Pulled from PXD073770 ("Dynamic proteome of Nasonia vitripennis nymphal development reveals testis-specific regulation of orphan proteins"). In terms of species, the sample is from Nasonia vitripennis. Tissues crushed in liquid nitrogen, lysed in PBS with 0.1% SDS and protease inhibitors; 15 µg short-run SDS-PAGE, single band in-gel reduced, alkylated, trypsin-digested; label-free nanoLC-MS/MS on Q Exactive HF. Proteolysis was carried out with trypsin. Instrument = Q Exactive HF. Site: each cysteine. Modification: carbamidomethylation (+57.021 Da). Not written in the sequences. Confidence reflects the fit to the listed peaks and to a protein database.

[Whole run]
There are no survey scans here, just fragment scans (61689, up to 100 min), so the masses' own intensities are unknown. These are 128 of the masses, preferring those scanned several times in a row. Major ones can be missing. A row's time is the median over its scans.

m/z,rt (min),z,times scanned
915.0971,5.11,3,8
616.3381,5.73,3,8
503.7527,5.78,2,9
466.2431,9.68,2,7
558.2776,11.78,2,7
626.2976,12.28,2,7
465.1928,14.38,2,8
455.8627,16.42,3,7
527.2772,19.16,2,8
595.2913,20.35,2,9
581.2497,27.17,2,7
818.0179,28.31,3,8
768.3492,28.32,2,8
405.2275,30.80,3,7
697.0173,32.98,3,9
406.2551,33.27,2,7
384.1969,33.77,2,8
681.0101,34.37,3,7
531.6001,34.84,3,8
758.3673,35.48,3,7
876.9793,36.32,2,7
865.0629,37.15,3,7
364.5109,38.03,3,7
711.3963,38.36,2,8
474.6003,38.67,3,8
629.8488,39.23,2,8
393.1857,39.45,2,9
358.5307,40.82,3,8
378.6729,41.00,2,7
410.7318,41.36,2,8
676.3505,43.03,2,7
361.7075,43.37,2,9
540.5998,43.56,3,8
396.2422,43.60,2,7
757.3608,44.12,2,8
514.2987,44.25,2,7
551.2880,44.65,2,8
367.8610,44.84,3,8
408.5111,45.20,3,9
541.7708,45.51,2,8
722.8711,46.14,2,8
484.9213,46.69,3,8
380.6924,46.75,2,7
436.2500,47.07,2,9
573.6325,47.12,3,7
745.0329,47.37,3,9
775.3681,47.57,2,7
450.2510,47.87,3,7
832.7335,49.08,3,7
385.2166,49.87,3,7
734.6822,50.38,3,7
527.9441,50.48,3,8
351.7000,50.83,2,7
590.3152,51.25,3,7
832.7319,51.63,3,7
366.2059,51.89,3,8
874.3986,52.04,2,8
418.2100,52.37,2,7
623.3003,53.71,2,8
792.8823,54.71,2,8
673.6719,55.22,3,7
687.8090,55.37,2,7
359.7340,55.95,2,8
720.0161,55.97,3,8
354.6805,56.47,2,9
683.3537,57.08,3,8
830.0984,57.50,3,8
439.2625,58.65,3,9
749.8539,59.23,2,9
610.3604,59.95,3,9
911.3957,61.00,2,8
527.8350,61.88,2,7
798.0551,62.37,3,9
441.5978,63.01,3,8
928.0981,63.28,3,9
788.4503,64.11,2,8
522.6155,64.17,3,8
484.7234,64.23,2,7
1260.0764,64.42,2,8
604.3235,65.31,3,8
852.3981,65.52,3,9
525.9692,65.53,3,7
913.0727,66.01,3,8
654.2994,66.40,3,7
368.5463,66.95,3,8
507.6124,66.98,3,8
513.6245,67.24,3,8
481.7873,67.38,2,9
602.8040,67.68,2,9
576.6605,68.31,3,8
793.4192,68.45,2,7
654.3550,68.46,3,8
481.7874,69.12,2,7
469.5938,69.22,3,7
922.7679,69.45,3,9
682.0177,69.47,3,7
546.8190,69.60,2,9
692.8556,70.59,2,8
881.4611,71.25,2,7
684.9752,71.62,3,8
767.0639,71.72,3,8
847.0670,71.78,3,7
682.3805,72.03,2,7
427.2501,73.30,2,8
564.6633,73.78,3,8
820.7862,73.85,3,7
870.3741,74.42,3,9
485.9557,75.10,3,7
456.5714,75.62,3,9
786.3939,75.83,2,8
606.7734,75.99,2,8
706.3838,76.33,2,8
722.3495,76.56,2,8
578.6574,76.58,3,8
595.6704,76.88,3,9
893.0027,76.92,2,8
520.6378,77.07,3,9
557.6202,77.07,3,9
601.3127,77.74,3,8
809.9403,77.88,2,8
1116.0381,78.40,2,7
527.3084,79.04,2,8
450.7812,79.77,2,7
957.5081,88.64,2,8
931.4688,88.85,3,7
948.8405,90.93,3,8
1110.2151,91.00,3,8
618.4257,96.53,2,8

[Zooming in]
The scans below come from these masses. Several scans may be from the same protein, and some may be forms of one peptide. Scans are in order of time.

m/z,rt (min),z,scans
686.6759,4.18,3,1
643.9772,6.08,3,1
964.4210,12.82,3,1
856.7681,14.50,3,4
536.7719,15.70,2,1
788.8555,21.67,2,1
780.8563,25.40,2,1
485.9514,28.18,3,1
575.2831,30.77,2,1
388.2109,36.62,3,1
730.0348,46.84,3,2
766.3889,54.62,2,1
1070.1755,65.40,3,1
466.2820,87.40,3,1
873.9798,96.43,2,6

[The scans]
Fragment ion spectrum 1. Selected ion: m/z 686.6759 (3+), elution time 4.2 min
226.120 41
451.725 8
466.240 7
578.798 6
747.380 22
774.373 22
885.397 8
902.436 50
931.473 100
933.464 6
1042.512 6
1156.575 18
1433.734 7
Ion assignments:
- y6, 747.380
- y8 +PS, 931.473
- y8++, 466.240
- y10 +PQ, 1156.575
- y10++, 578.798
- b7, 774.373
- b8 +Q, 902.436
- b8++, 451.725
- y9-NH3, 1042.512
- b8-NH3, 885.397
- internal-QP, 226.120
Top hit: KQQSSSQQPQPSPTQHHK [0.60]
Protein: BAT2 N-terminal domain-containing protein (A0A7M7IQ60), if the peptide is right

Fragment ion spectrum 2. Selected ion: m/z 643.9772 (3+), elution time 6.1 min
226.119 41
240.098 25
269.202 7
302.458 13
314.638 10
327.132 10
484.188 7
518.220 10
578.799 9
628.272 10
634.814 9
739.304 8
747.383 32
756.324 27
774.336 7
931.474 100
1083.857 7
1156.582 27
Ion assignments:
- y6, 747.383
- y8 +PS, 931.474
- y10 +PQ, 1156.582
- y10++, 578.799
- b5, 518.220
- b7 +QQ, 774.336
- b2-NH3, 240.098
- b3-NH3, 327.132
- b6-H2O, 628.272
- b7-H2O, 756.324
- internal-QP, 226.119
Top hit: QQSSSQQPQPSPTQHHK [0.90]
Protein: BAT2 N-terminal domain-containing protein (A0A7M7IQ60)

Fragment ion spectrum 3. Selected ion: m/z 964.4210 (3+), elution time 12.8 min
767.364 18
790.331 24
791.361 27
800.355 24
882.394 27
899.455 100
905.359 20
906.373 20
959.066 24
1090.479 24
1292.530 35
Ion assignments:
- y8, 791.361
- y11 +NNA, 1090.479
- y13 +SD, 1292.530
- y15++ +KI, 767.364
- y25+++, 882.394
- b7, 790.331
- b8 +D, 905.359
- b14++, 800.355
Top hit: MDSNDKVDSHNDKISDNNAGNQSSGNK [0.60]
Protein: BAT2 N-terminal domain-containing protein (A0A7M7IQ60), if the peptide is right

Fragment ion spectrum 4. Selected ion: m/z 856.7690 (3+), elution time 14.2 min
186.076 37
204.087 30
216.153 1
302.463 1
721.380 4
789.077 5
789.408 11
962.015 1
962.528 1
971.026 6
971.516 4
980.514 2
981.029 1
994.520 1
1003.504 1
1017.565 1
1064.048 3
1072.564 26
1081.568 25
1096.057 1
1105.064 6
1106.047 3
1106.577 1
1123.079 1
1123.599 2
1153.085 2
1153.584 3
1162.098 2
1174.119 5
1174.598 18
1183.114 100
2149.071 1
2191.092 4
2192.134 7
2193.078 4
Ion assignments: none made
Top hit: no reliable match

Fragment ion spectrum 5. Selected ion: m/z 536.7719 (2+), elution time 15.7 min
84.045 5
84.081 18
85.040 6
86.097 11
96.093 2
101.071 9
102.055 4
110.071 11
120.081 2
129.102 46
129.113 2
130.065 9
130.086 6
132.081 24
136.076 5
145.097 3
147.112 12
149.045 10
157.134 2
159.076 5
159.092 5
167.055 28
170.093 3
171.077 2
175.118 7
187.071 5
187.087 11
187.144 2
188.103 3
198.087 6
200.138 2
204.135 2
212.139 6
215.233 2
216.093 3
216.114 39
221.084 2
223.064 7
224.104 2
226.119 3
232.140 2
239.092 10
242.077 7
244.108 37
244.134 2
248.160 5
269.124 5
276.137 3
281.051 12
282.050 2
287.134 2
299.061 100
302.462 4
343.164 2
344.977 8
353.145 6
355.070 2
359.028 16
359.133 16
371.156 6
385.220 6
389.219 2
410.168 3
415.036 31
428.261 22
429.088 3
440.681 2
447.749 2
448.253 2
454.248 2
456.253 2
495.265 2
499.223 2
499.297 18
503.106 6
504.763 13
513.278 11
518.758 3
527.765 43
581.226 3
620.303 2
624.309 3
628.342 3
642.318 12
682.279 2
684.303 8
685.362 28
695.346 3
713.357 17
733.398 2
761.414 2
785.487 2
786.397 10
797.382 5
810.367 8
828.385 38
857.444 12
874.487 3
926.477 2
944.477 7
Ion assignments:
- y1 +R, 175.118
- y2 +G, 232.140
- y4 +PV, 428.261
- y5 +A, 499.297
- y6 +E, 628.342
- y7 +G, 685.362
- y9 +AT, 857.444
- y10 +S, 944.477
- b3 +QSA, 287.134
- b2-H2O, 198.087
- b3-H2O, 269.124
- b4-NH3, 371.156
- a1, 101.071
- a2, 188.103
- p-H2O++, 527.765
- immonium E-H2O, 84.045
- immonium E, 102.055
- immonium R, 129.113
Top hit: QSATGEAPVGR [0.99]
Protein: SCD domain-containing protein (107980649, A0A7M7IU19)
Further peaks fit a co-eluting peptide: GWDAEGAHTK (2+, m/z 536.25): y1 147.112, b2 244.108, y2 248.160, b3 359.133, y3 385.220, y4 456.253, y5 513.278, y6 642.318, y7 713.357, y8 828.385

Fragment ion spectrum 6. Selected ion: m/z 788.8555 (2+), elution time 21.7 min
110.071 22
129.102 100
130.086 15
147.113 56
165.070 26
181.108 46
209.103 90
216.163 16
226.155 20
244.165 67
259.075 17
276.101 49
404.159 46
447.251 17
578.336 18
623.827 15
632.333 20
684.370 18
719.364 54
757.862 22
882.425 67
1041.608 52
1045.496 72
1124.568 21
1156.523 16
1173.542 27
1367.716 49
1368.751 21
Ion assignments:
- y1 +K, 147.113
- y4 +SNV, 447.251
- y6 +GQ, 632.333
- y7 +S, 719.364
- y8 +Y, 882.425
- y9 +Y, 1045.496
- y10 +Q, 1173.542
- b2 +M(ox)Q, 276.101
- b3 +Q, 404.159
- y1-H2O, 129.102
- y1-NH3, 130.086
- y10-NH3, 1156.523
- b2-NH3, 259.075
Top hit: M(ox)QQQYYSGQSNVK [0.99]
Protein: BAT2 N-terminal domain-containing protein (A0A7M7IQ60)

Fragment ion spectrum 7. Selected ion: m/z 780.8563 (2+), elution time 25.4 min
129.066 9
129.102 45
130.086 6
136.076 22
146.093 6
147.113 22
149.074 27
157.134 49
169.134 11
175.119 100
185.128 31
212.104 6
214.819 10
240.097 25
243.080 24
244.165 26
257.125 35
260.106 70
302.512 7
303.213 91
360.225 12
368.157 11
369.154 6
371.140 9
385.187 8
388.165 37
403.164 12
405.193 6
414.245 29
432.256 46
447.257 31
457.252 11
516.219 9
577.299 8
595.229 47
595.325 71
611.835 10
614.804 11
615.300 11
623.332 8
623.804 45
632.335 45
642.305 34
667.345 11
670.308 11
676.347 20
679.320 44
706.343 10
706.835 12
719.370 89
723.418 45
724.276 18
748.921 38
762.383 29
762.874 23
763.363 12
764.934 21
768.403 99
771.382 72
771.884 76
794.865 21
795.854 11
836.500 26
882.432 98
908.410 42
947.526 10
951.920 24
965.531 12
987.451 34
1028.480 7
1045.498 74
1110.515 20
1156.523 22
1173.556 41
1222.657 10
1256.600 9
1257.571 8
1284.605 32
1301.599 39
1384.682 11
Compared with scan 6, this peptide measures about 16.00 Da lighter. The peaks in common include that scan's y1, y4, y6, y7, y8, y9 and y10. Moved by the same mass: scan 6's b2 to 260.106, b3 to 388.165.
Ion assignments:
- y1 +K, 147.113
- y3 +NV, 360.225
- y4 +S, 447.257
- y6 +GQ, 632.335
- y7 +S, 719.370
- y8 +Y, 882.432
- y9 +Y, 1045.498
- y10 +Q, 1173.556
- y11 +Q, 1301.599
- b2 +MQ, 260.106
- b3 +Q, 388.165
- b4 +Q, 516.219
- y1-H2O, 129.102
- y1-NH3, 130.086
- y9-NH3, 1028.480
- y10-NH3, 1156.523
- y11-H2O++, 642.305
- y12-H2O++, 706.343
- y12-NH3++, 706.835
- b2-NH3, 243.080
- b3-NH3, 371.140
- immonium Y, 136.076
Top hit: MQQQYYSGQSNVK [0.99]
Protein: BAT2 N-terminal domain-containing protein (A0A7M7IQ60)

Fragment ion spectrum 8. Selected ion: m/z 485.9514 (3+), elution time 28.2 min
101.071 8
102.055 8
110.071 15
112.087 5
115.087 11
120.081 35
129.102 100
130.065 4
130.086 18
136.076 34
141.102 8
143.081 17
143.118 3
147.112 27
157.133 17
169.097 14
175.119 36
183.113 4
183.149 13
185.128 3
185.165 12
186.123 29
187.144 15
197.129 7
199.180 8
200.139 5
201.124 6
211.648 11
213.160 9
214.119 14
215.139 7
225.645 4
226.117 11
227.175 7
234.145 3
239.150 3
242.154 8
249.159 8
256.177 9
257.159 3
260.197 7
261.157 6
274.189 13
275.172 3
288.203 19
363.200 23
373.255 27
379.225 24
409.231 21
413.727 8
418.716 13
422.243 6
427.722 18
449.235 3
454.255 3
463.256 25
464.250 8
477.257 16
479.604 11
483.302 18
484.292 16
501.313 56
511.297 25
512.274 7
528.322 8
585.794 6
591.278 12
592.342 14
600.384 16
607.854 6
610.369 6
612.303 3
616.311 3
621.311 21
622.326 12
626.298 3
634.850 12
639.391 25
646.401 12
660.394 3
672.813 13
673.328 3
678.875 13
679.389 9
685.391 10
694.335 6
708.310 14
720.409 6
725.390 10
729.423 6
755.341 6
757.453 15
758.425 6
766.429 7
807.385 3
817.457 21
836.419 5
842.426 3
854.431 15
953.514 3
Ion assignments:
- y1 +K, 147.112
- y3 +GA, 275.172
- y4 +F, 422.243
- y6 +GL, 592.342
- y7 +Q, 720.409
- y8 +P, 817.457
- y8++, 409.231
- b2 +RV, 256.177
- b5 +PSA, 511.297
- b6 +K, 639.391
- y1-H2O, 129.102
- y1-NH3, 130.086
- y2-H2O, 200.139
- y2-NH3, 201.124
- y3-H2O, 257.159
- b2-NH3, 239.150
- b2-NH3++, 120.081
- a5, 483.302
- immonium Q, 101.071
- immonium R-NH3, 112.087
Top hit: RVPSAKPQGLFGAK [0.99]
Protein: Active breakpoint cluster region-related protein (A0A7M7G3P5)

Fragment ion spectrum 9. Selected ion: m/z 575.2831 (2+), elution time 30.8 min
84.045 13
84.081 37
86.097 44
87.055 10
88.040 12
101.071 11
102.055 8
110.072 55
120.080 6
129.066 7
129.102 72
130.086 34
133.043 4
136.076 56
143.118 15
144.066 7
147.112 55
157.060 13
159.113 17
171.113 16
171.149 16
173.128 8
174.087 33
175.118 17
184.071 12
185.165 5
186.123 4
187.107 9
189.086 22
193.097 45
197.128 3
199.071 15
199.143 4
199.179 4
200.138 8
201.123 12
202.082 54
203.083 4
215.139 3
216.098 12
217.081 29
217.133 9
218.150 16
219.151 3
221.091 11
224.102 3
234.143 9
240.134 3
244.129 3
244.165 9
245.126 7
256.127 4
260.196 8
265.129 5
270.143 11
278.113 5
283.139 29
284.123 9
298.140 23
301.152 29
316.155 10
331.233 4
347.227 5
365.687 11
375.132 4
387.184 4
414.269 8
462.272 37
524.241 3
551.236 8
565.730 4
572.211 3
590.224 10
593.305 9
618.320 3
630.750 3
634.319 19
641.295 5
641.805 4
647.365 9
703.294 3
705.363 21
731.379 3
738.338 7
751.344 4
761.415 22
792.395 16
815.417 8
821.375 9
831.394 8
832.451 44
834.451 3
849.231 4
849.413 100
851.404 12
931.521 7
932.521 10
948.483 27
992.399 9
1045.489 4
Ion assignments:
- y1 +K, 147.112
- y2 +I, 260.196
- y3 +A, 331.233
- y4 +M, 462.272
- y6 +GD, 634.319
- y7 +A, 705.363
- y8 +S, 792.395
- y9 +G, 849.413
- y10 +V, 948.483
- b2 +NS, 202.082
- b3 +V, 301.152
- y1-H2O, 129.102
- y1-NH3, 130.086
- y9-H2O, 831.394
- b2-H2O, 184.071
- b3-H2O, 283.139
- b3-NH3, 284.123
- a1, 87.055
- a2, 174.087
- internal-GSA, 216.098
- internal-SVG, 244.129
- internal-AGDM, 375.132
- immonium K-NH3, 84.081
- immonium L/I, 86.097
- immonium D, 88.040
- b2 13C, 203.083
Top hit: NSVGSAGDMAIK [0.99]
Protein: BAT2 N-terminal domain-containing protein (A0A7M7IQ60)

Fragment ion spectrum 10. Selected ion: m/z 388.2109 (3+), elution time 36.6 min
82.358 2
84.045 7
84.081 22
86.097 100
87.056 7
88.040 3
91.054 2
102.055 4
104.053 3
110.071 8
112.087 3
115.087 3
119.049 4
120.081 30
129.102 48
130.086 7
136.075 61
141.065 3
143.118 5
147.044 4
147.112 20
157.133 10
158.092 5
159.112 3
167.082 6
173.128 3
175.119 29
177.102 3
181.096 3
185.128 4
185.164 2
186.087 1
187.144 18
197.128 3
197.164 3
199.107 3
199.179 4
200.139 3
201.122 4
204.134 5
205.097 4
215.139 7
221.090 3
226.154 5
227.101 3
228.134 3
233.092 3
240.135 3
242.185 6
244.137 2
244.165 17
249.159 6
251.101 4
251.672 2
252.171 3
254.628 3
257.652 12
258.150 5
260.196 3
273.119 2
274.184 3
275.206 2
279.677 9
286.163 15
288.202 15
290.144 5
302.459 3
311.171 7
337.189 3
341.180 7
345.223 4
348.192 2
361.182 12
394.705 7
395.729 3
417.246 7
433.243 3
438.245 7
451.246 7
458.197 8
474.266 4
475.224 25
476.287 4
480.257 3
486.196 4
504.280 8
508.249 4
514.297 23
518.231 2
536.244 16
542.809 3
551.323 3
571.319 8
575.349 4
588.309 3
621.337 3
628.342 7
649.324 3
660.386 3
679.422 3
Ion assignments:
- y1 +R, 175.119
- y2 +I, 288.202
- y3 +E, 417.246
- y4 +P, 514.297
- y4++, 257.652
- b4, 536.244
- b5 +L, 649.324
- y1-NH3, 158.092
- b4-H2O, 518.231
- a4, 508.249
- a5, 621.337
- immonium E-H2O, 84.045
- immonium L/I, 86.097
- immonium D, 88.040
- immonium E, 102.055
- immonium R-NH3, 112.087
- immonium Y, 136.075
Top hit: YRDTLPEIR [0.98]
Protein: SCD domain-containing protein (107980649, A0A7M7IU19)

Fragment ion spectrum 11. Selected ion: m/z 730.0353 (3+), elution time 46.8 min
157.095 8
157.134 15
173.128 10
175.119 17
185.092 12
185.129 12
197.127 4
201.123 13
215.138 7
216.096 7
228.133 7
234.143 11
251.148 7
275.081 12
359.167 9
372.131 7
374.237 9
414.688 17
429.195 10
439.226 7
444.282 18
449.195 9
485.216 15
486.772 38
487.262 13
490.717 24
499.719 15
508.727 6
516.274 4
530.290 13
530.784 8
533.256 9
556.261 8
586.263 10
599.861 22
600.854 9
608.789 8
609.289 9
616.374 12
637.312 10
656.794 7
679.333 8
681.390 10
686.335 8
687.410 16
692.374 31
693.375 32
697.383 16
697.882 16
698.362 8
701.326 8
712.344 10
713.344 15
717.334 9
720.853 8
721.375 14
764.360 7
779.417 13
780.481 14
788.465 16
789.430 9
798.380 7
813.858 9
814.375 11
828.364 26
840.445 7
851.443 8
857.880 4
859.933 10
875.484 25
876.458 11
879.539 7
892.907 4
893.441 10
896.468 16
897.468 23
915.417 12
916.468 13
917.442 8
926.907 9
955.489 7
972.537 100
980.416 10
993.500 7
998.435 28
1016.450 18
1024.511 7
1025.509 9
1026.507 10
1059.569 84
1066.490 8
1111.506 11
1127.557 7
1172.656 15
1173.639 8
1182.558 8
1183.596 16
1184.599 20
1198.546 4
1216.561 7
Ion assignments:
- y3 +NLK, 374.237
- y5 +EL, 616.374
- y6 +A, 687.410
- y7 +T, 788.465
- y8 +S, 875.484
- y9 +P, 972.537
- y9++, 486.772
- y10 +S, 1059.569
- y10++, 530.290
- y11 +I, 1172.656
- b3 +SM(ox)H, 372.131
- b4 +I, 485.216
- b5 +T, 586.263
- b8 +GGQ, 828.364
- b8++, 414.688
- b10 +ST, 1016.450
- b10++, 508.727
- b12 +IS, 1216.561
- b12++, 608.789
- b9-H2O++, 449.195
- b10-H2O, 998.435
- b10-H2O++, 499.719
- b11-H2O, 1111.506
- b11-H2O++, 556.261
- b12-H2O, 1198.546
- internal-TGG, 216.096
- b12++ 13C, 609.289
Top hit: SM(ox)HITGGQSTISPSTAELNLK [0.99]
Protein: BAT2 N-terminal domain-containing protein (A0A7M7IQ60)

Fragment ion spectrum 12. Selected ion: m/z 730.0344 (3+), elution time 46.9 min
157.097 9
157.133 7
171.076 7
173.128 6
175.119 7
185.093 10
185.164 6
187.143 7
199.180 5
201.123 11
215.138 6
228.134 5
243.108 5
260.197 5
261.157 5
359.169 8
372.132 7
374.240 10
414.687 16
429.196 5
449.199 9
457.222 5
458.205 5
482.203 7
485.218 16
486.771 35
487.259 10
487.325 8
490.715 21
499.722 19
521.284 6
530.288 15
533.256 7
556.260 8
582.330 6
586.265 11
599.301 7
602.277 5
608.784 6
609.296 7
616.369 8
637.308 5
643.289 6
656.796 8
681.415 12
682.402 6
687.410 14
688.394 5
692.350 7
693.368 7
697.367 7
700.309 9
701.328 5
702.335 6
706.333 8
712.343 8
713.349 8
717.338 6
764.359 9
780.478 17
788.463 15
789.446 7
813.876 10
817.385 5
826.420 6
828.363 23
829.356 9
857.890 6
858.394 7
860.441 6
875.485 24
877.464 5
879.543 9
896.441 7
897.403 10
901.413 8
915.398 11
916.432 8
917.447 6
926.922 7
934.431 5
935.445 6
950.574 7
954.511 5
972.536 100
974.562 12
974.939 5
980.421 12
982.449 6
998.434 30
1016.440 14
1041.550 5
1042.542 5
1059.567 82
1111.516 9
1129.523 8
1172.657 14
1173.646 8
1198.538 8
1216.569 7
The same precursor as scan 11 and at about the same time. Shared peaks include that scan's y5, y6, y8, y9, y9++, y10, y10++ and y11.
Ion assignments:
- y2 +LK, 260.197
- y3 +N, 374.240
- y4 +L, 487.325
- y5 +E, 616.369
- y6 +A, 687.410
- y8 +ST, 875.485
- y9 +P, 972.536
- y9++, 486.771
- y10 +S, 1059.567
- y10++, 530.288
- y11 +I, 1172.657
- b3 +SM(ox)H, 372.132
- b4 +I, 485.218
- b5 +T, 586.265
- b6 +G, 643.289
- b7 +G, 700.309
- b8 +Q, 828.363
- b8++, 414.687
- b9 +S, 915.398
- b9++, 458.205
- b10 +T, 1016.440
- b11 +I, 1129.523
- b12 +S, 1216.569
- b12++, 608.784
- y10-H2O, 1041.550
- y10-NH3, 1042.542
- y10-H2O++, 521.284
- b2-CH4SO, 171.076
- b9-H2O++, 449.199
- b10-H2O, 998.434
- b10-H2O++, 499.722
- b11-H2O, 1111.516
- b11-H2O++, 556.260
- a4, 457.222
- internal-SP-CO, 157.097
- internal-IS-CO, 173.128
- internal-SP, 185.093
- internal-IT-CO, 187.143
- internal-IS, 201.123
- internal-IT, 215.138
- internal-LN, 228.134
- internal-GGQ, 243.108
- internal-PSTAEL, 599.301
Top hit: SM(ox)HITGGQSTISPSTAELNLK [0.99]
Protein: BAT2 N-terminal domain-containing protein (A0A7M7IQ60)

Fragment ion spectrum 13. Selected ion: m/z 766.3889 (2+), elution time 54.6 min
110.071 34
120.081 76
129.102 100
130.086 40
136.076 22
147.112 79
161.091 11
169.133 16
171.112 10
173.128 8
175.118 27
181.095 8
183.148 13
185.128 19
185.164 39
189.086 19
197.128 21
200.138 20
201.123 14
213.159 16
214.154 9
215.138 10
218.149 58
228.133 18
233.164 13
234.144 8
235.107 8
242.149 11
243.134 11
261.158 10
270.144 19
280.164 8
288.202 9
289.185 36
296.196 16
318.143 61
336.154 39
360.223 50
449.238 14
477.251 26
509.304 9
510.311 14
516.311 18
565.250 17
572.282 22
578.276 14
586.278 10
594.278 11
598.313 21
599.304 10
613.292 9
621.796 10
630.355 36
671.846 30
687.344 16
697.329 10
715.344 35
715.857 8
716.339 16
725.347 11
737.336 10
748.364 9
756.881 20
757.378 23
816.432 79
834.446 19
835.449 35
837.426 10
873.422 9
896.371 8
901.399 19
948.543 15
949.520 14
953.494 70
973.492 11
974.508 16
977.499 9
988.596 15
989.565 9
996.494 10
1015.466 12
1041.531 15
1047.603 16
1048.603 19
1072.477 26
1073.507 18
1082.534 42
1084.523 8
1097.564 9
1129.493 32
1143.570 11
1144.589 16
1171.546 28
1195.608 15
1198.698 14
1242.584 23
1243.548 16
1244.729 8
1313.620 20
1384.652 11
Ion assignments: none made
Top hit: no confident match

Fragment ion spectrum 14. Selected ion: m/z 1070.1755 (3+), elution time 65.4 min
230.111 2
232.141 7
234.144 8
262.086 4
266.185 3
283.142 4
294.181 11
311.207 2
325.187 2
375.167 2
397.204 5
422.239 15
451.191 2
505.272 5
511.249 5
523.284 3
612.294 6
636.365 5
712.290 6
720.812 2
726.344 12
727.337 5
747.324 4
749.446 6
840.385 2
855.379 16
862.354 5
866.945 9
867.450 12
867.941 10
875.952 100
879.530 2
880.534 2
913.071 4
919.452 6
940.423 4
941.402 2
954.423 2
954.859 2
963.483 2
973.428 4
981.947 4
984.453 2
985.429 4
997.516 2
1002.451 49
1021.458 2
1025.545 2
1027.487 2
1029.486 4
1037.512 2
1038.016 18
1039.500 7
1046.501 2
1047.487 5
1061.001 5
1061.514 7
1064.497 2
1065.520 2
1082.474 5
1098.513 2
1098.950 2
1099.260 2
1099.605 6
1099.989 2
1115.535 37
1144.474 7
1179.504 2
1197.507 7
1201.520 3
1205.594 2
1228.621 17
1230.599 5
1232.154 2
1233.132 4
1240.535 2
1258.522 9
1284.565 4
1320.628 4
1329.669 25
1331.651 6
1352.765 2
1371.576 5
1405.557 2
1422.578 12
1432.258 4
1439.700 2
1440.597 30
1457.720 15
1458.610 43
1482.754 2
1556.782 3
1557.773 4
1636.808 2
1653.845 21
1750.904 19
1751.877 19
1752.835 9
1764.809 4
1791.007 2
Ion assignments:
- y2 +SK, 234.144
- y3 +Y, 397.204
- y4 +N, 511.249
- y5 +T, 612.294
- y6 +N, 726.344
- y7 +E, 855.379
- y8 +F, 1002.451
- y9 +I, 1115.535
- y10 +L, 1228.621
- y11 +T, 1329.669
- y12 +Q, 1457.720
- y13 +V, 1556.782
- y14 +P, 1653.845
- y15 +P, 1750.904
- y15++, 875.952
- b8, 712.290
- b9 +K, 840.385
- b11 +GG, 954.423
- b12 +Q, 1082.474
- b13 +D, 1197.507
- b15 +SS, 1371.576
- b16 +S, 1458.610
- b20++, 940.423
- b22++ +TL, 1047.487
- y8-H2O, 984.453
- y8-NH3, 985.429
- y9-NH3, 1098.513
- y12-H2O, 1439.700
- y14-NH3, 1636.808
- y15-H2O++, 866.945
- y15-NH3++, 867.450
- b6-H2O, 451.191
- b13-H2O, 1179.504
- b16-H2O, 1440.597
- b16-H2O++, 720.812
- b21-H2O++, 981.947
- a3, 230.111
- p-NH3+++, 1064.497
- internal-PGQ, 283.142
- internal-PPV, 294.181
- internal-PVQ, 325.187
- internal-PPVQ, 422.239
- internal-PPVQT, 523.284
- y13 13C, 1557.773
Top hit: EAGGPGQDKGGQDSSSPPVQTLIFENTNYSK [0.99]
Protein: BAT2 N-terminal domain-containing protein (A0A7M7IQ60)

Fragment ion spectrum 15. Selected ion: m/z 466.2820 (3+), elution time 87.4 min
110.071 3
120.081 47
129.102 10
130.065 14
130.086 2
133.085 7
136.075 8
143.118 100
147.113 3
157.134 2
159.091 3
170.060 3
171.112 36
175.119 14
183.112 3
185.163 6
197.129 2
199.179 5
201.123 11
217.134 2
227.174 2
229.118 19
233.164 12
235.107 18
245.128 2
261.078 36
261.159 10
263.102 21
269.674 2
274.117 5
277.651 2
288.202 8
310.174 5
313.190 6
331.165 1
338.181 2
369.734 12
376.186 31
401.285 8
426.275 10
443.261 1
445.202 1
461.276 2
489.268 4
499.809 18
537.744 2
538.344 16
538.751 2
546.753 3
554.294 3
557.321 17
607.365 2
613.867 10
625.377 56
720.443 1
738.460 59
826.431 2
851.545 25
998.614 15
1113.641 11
Ion assignments:
- y1 +R, 175.119
- y2 +I, 288.202
- y3 +L, 401.285
- y4 +H, 538.344
- y4++, 269.674
- y5 +S, 625.377
- y5++, 313.190
- y6 +L, 738.460
- y6++, 369.734
- y7 +L, 851.545
- y7++, 426.275
- y8 +F, 998.614
- y8++, 499.809
- y9 +D, 1113.641
- y9++, 557.321
- y10++ +I, 613.867
- b2 +AV, 171.112
- y4-NH3++, 261.159
- y5-H2O, 607.365
- y6-H2O, 720.443
- a2, 143.118
- internal-LS-H2O, 183.112
- internal-LL-CO, 199.179
- internal-LS, 201.123
- internal-LL, 227.174
- internal-ID, 229.118
- internal-DF-CO, 235.107
- internal-DF, 263.102
- internal-LSH, 338.181
- internal-IDF, 376.186
- internal-FLLS, 461.276
- internal-IDFL, 489.268
- immonium H, 110.071
- immonium F, 120.081
Top hit: AVIDFLLSHLIR [0.99]
Protein: Active breakpoint cluster region-related protein (A0A7M7G3P5)

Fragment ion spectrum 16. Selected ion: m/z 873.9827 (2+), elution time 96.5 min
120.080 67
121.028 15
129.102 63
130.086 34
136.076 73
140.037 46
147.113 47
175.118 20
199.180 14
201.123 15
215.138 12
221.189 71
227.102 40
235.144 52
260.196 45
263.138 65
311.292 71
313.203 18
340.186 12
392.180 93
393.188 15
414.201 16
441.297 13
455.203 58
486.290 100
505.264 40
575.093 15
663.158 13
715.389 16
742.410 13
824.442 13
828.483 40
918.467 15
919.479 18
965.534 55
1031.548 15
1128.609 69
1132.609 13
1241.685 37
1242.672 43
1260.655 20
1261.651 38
Ion assignments: none made
Top hit: unknown
Seems to contain ions of: VYEILYHLTQPEIK (2+, m/z 873.48): y1 147.113, y2 260.196, b2 263.138, b3 392.180, y4 486.290, b4 505.264, y7 828.483, b7 918.467, y9 1128.609, b9 1132.609, y10 1241.685, b10 1260.655

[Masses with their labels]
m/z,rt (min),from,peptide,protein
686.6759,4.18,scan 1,KQQSSSQQPQPSPTQHHK (uncertain),"BAT2 N-terminal domain-containing protein (A0A7M7IQ60), if the peptide is right"
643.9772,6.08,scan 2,QQSSSQQPQPSPTQHHK,BAT2 N-terminal domain-containing protein (A0A7M7IQ60)
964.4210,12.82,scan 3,MDSNDKVDSHNDKISDNNAGNQSSGNK (uncertain),"BAT2 N-terminal domain-containing protein (A0A7M7IQ60), if the peptide is right"
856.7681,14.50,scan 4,not assigned,-
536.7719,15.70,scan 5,QSATGEAPVGR,SCD domain-containing protein (A0A7M7IU19)
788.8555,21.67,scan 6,M(ox)QQQYYSGQSNVK,BAT2 N-terminal domain-containing protein (A0A7M7IQ60)
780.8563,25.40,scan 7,MQQQYYSGQSNVK,BAT2 N-terminal domain-containing protein (A0A7M7IQ60)
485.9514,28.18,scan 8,RVPSAKPQGLFGAK,Active breakpoint cluster region-related protein (A0A7M7G3P5)
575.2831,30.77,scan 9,NSVGSAGDMAIK,BAT2 N-terminal domain-containing protein (A0A7M7IQ60)
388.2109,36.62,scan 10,YRDTLPEIR,SCD domain-containing protein (A0A7M7IU19)
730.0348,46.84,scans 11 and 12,SM(ox)HITGGQSTISPSTAELNLK,BAT2 N-terminal domain-containing protein (A0A7M7IQ60)
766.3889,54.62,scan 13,not assigned,-
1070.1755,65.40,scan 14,EAGGPGQDKGGQDSSSPPVQTLIFENTNYSK,BAT2 N-terminal domain-containing protein (A0A7M7IQ60)
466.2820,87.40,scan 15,AVIDFLLSHLIR,Active breakpoint cluster region-related protein (A0A7M7G3P5)
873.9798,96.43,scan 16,not assigned,-

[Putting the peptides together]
- Scans 2, 6, 7, 9, 11, 12 and 14: 5 peptides of BAT2 N-terminal domain-containing protein (A0A7M7IQ60). These scans cover residues 2051-2081, 2085-2096, 2195-2215, 2690-2706 and 2809-2821 of its 2867 residues. Scans 1 and 3 may belong here too.
- Scans 5 and 10: 2 peptides of SCD domain-containing protein (107980649, A0A7M7IU19). These scans cover residues 359-367 and 591-601 of its 1157 residues.
- Scans 8 and 15: 2 peptides of Active breakpoint cluster region-related protein (A0A7M7G3P5). These scans cover residues 864-877 and 998-1009 of its 1079 residues.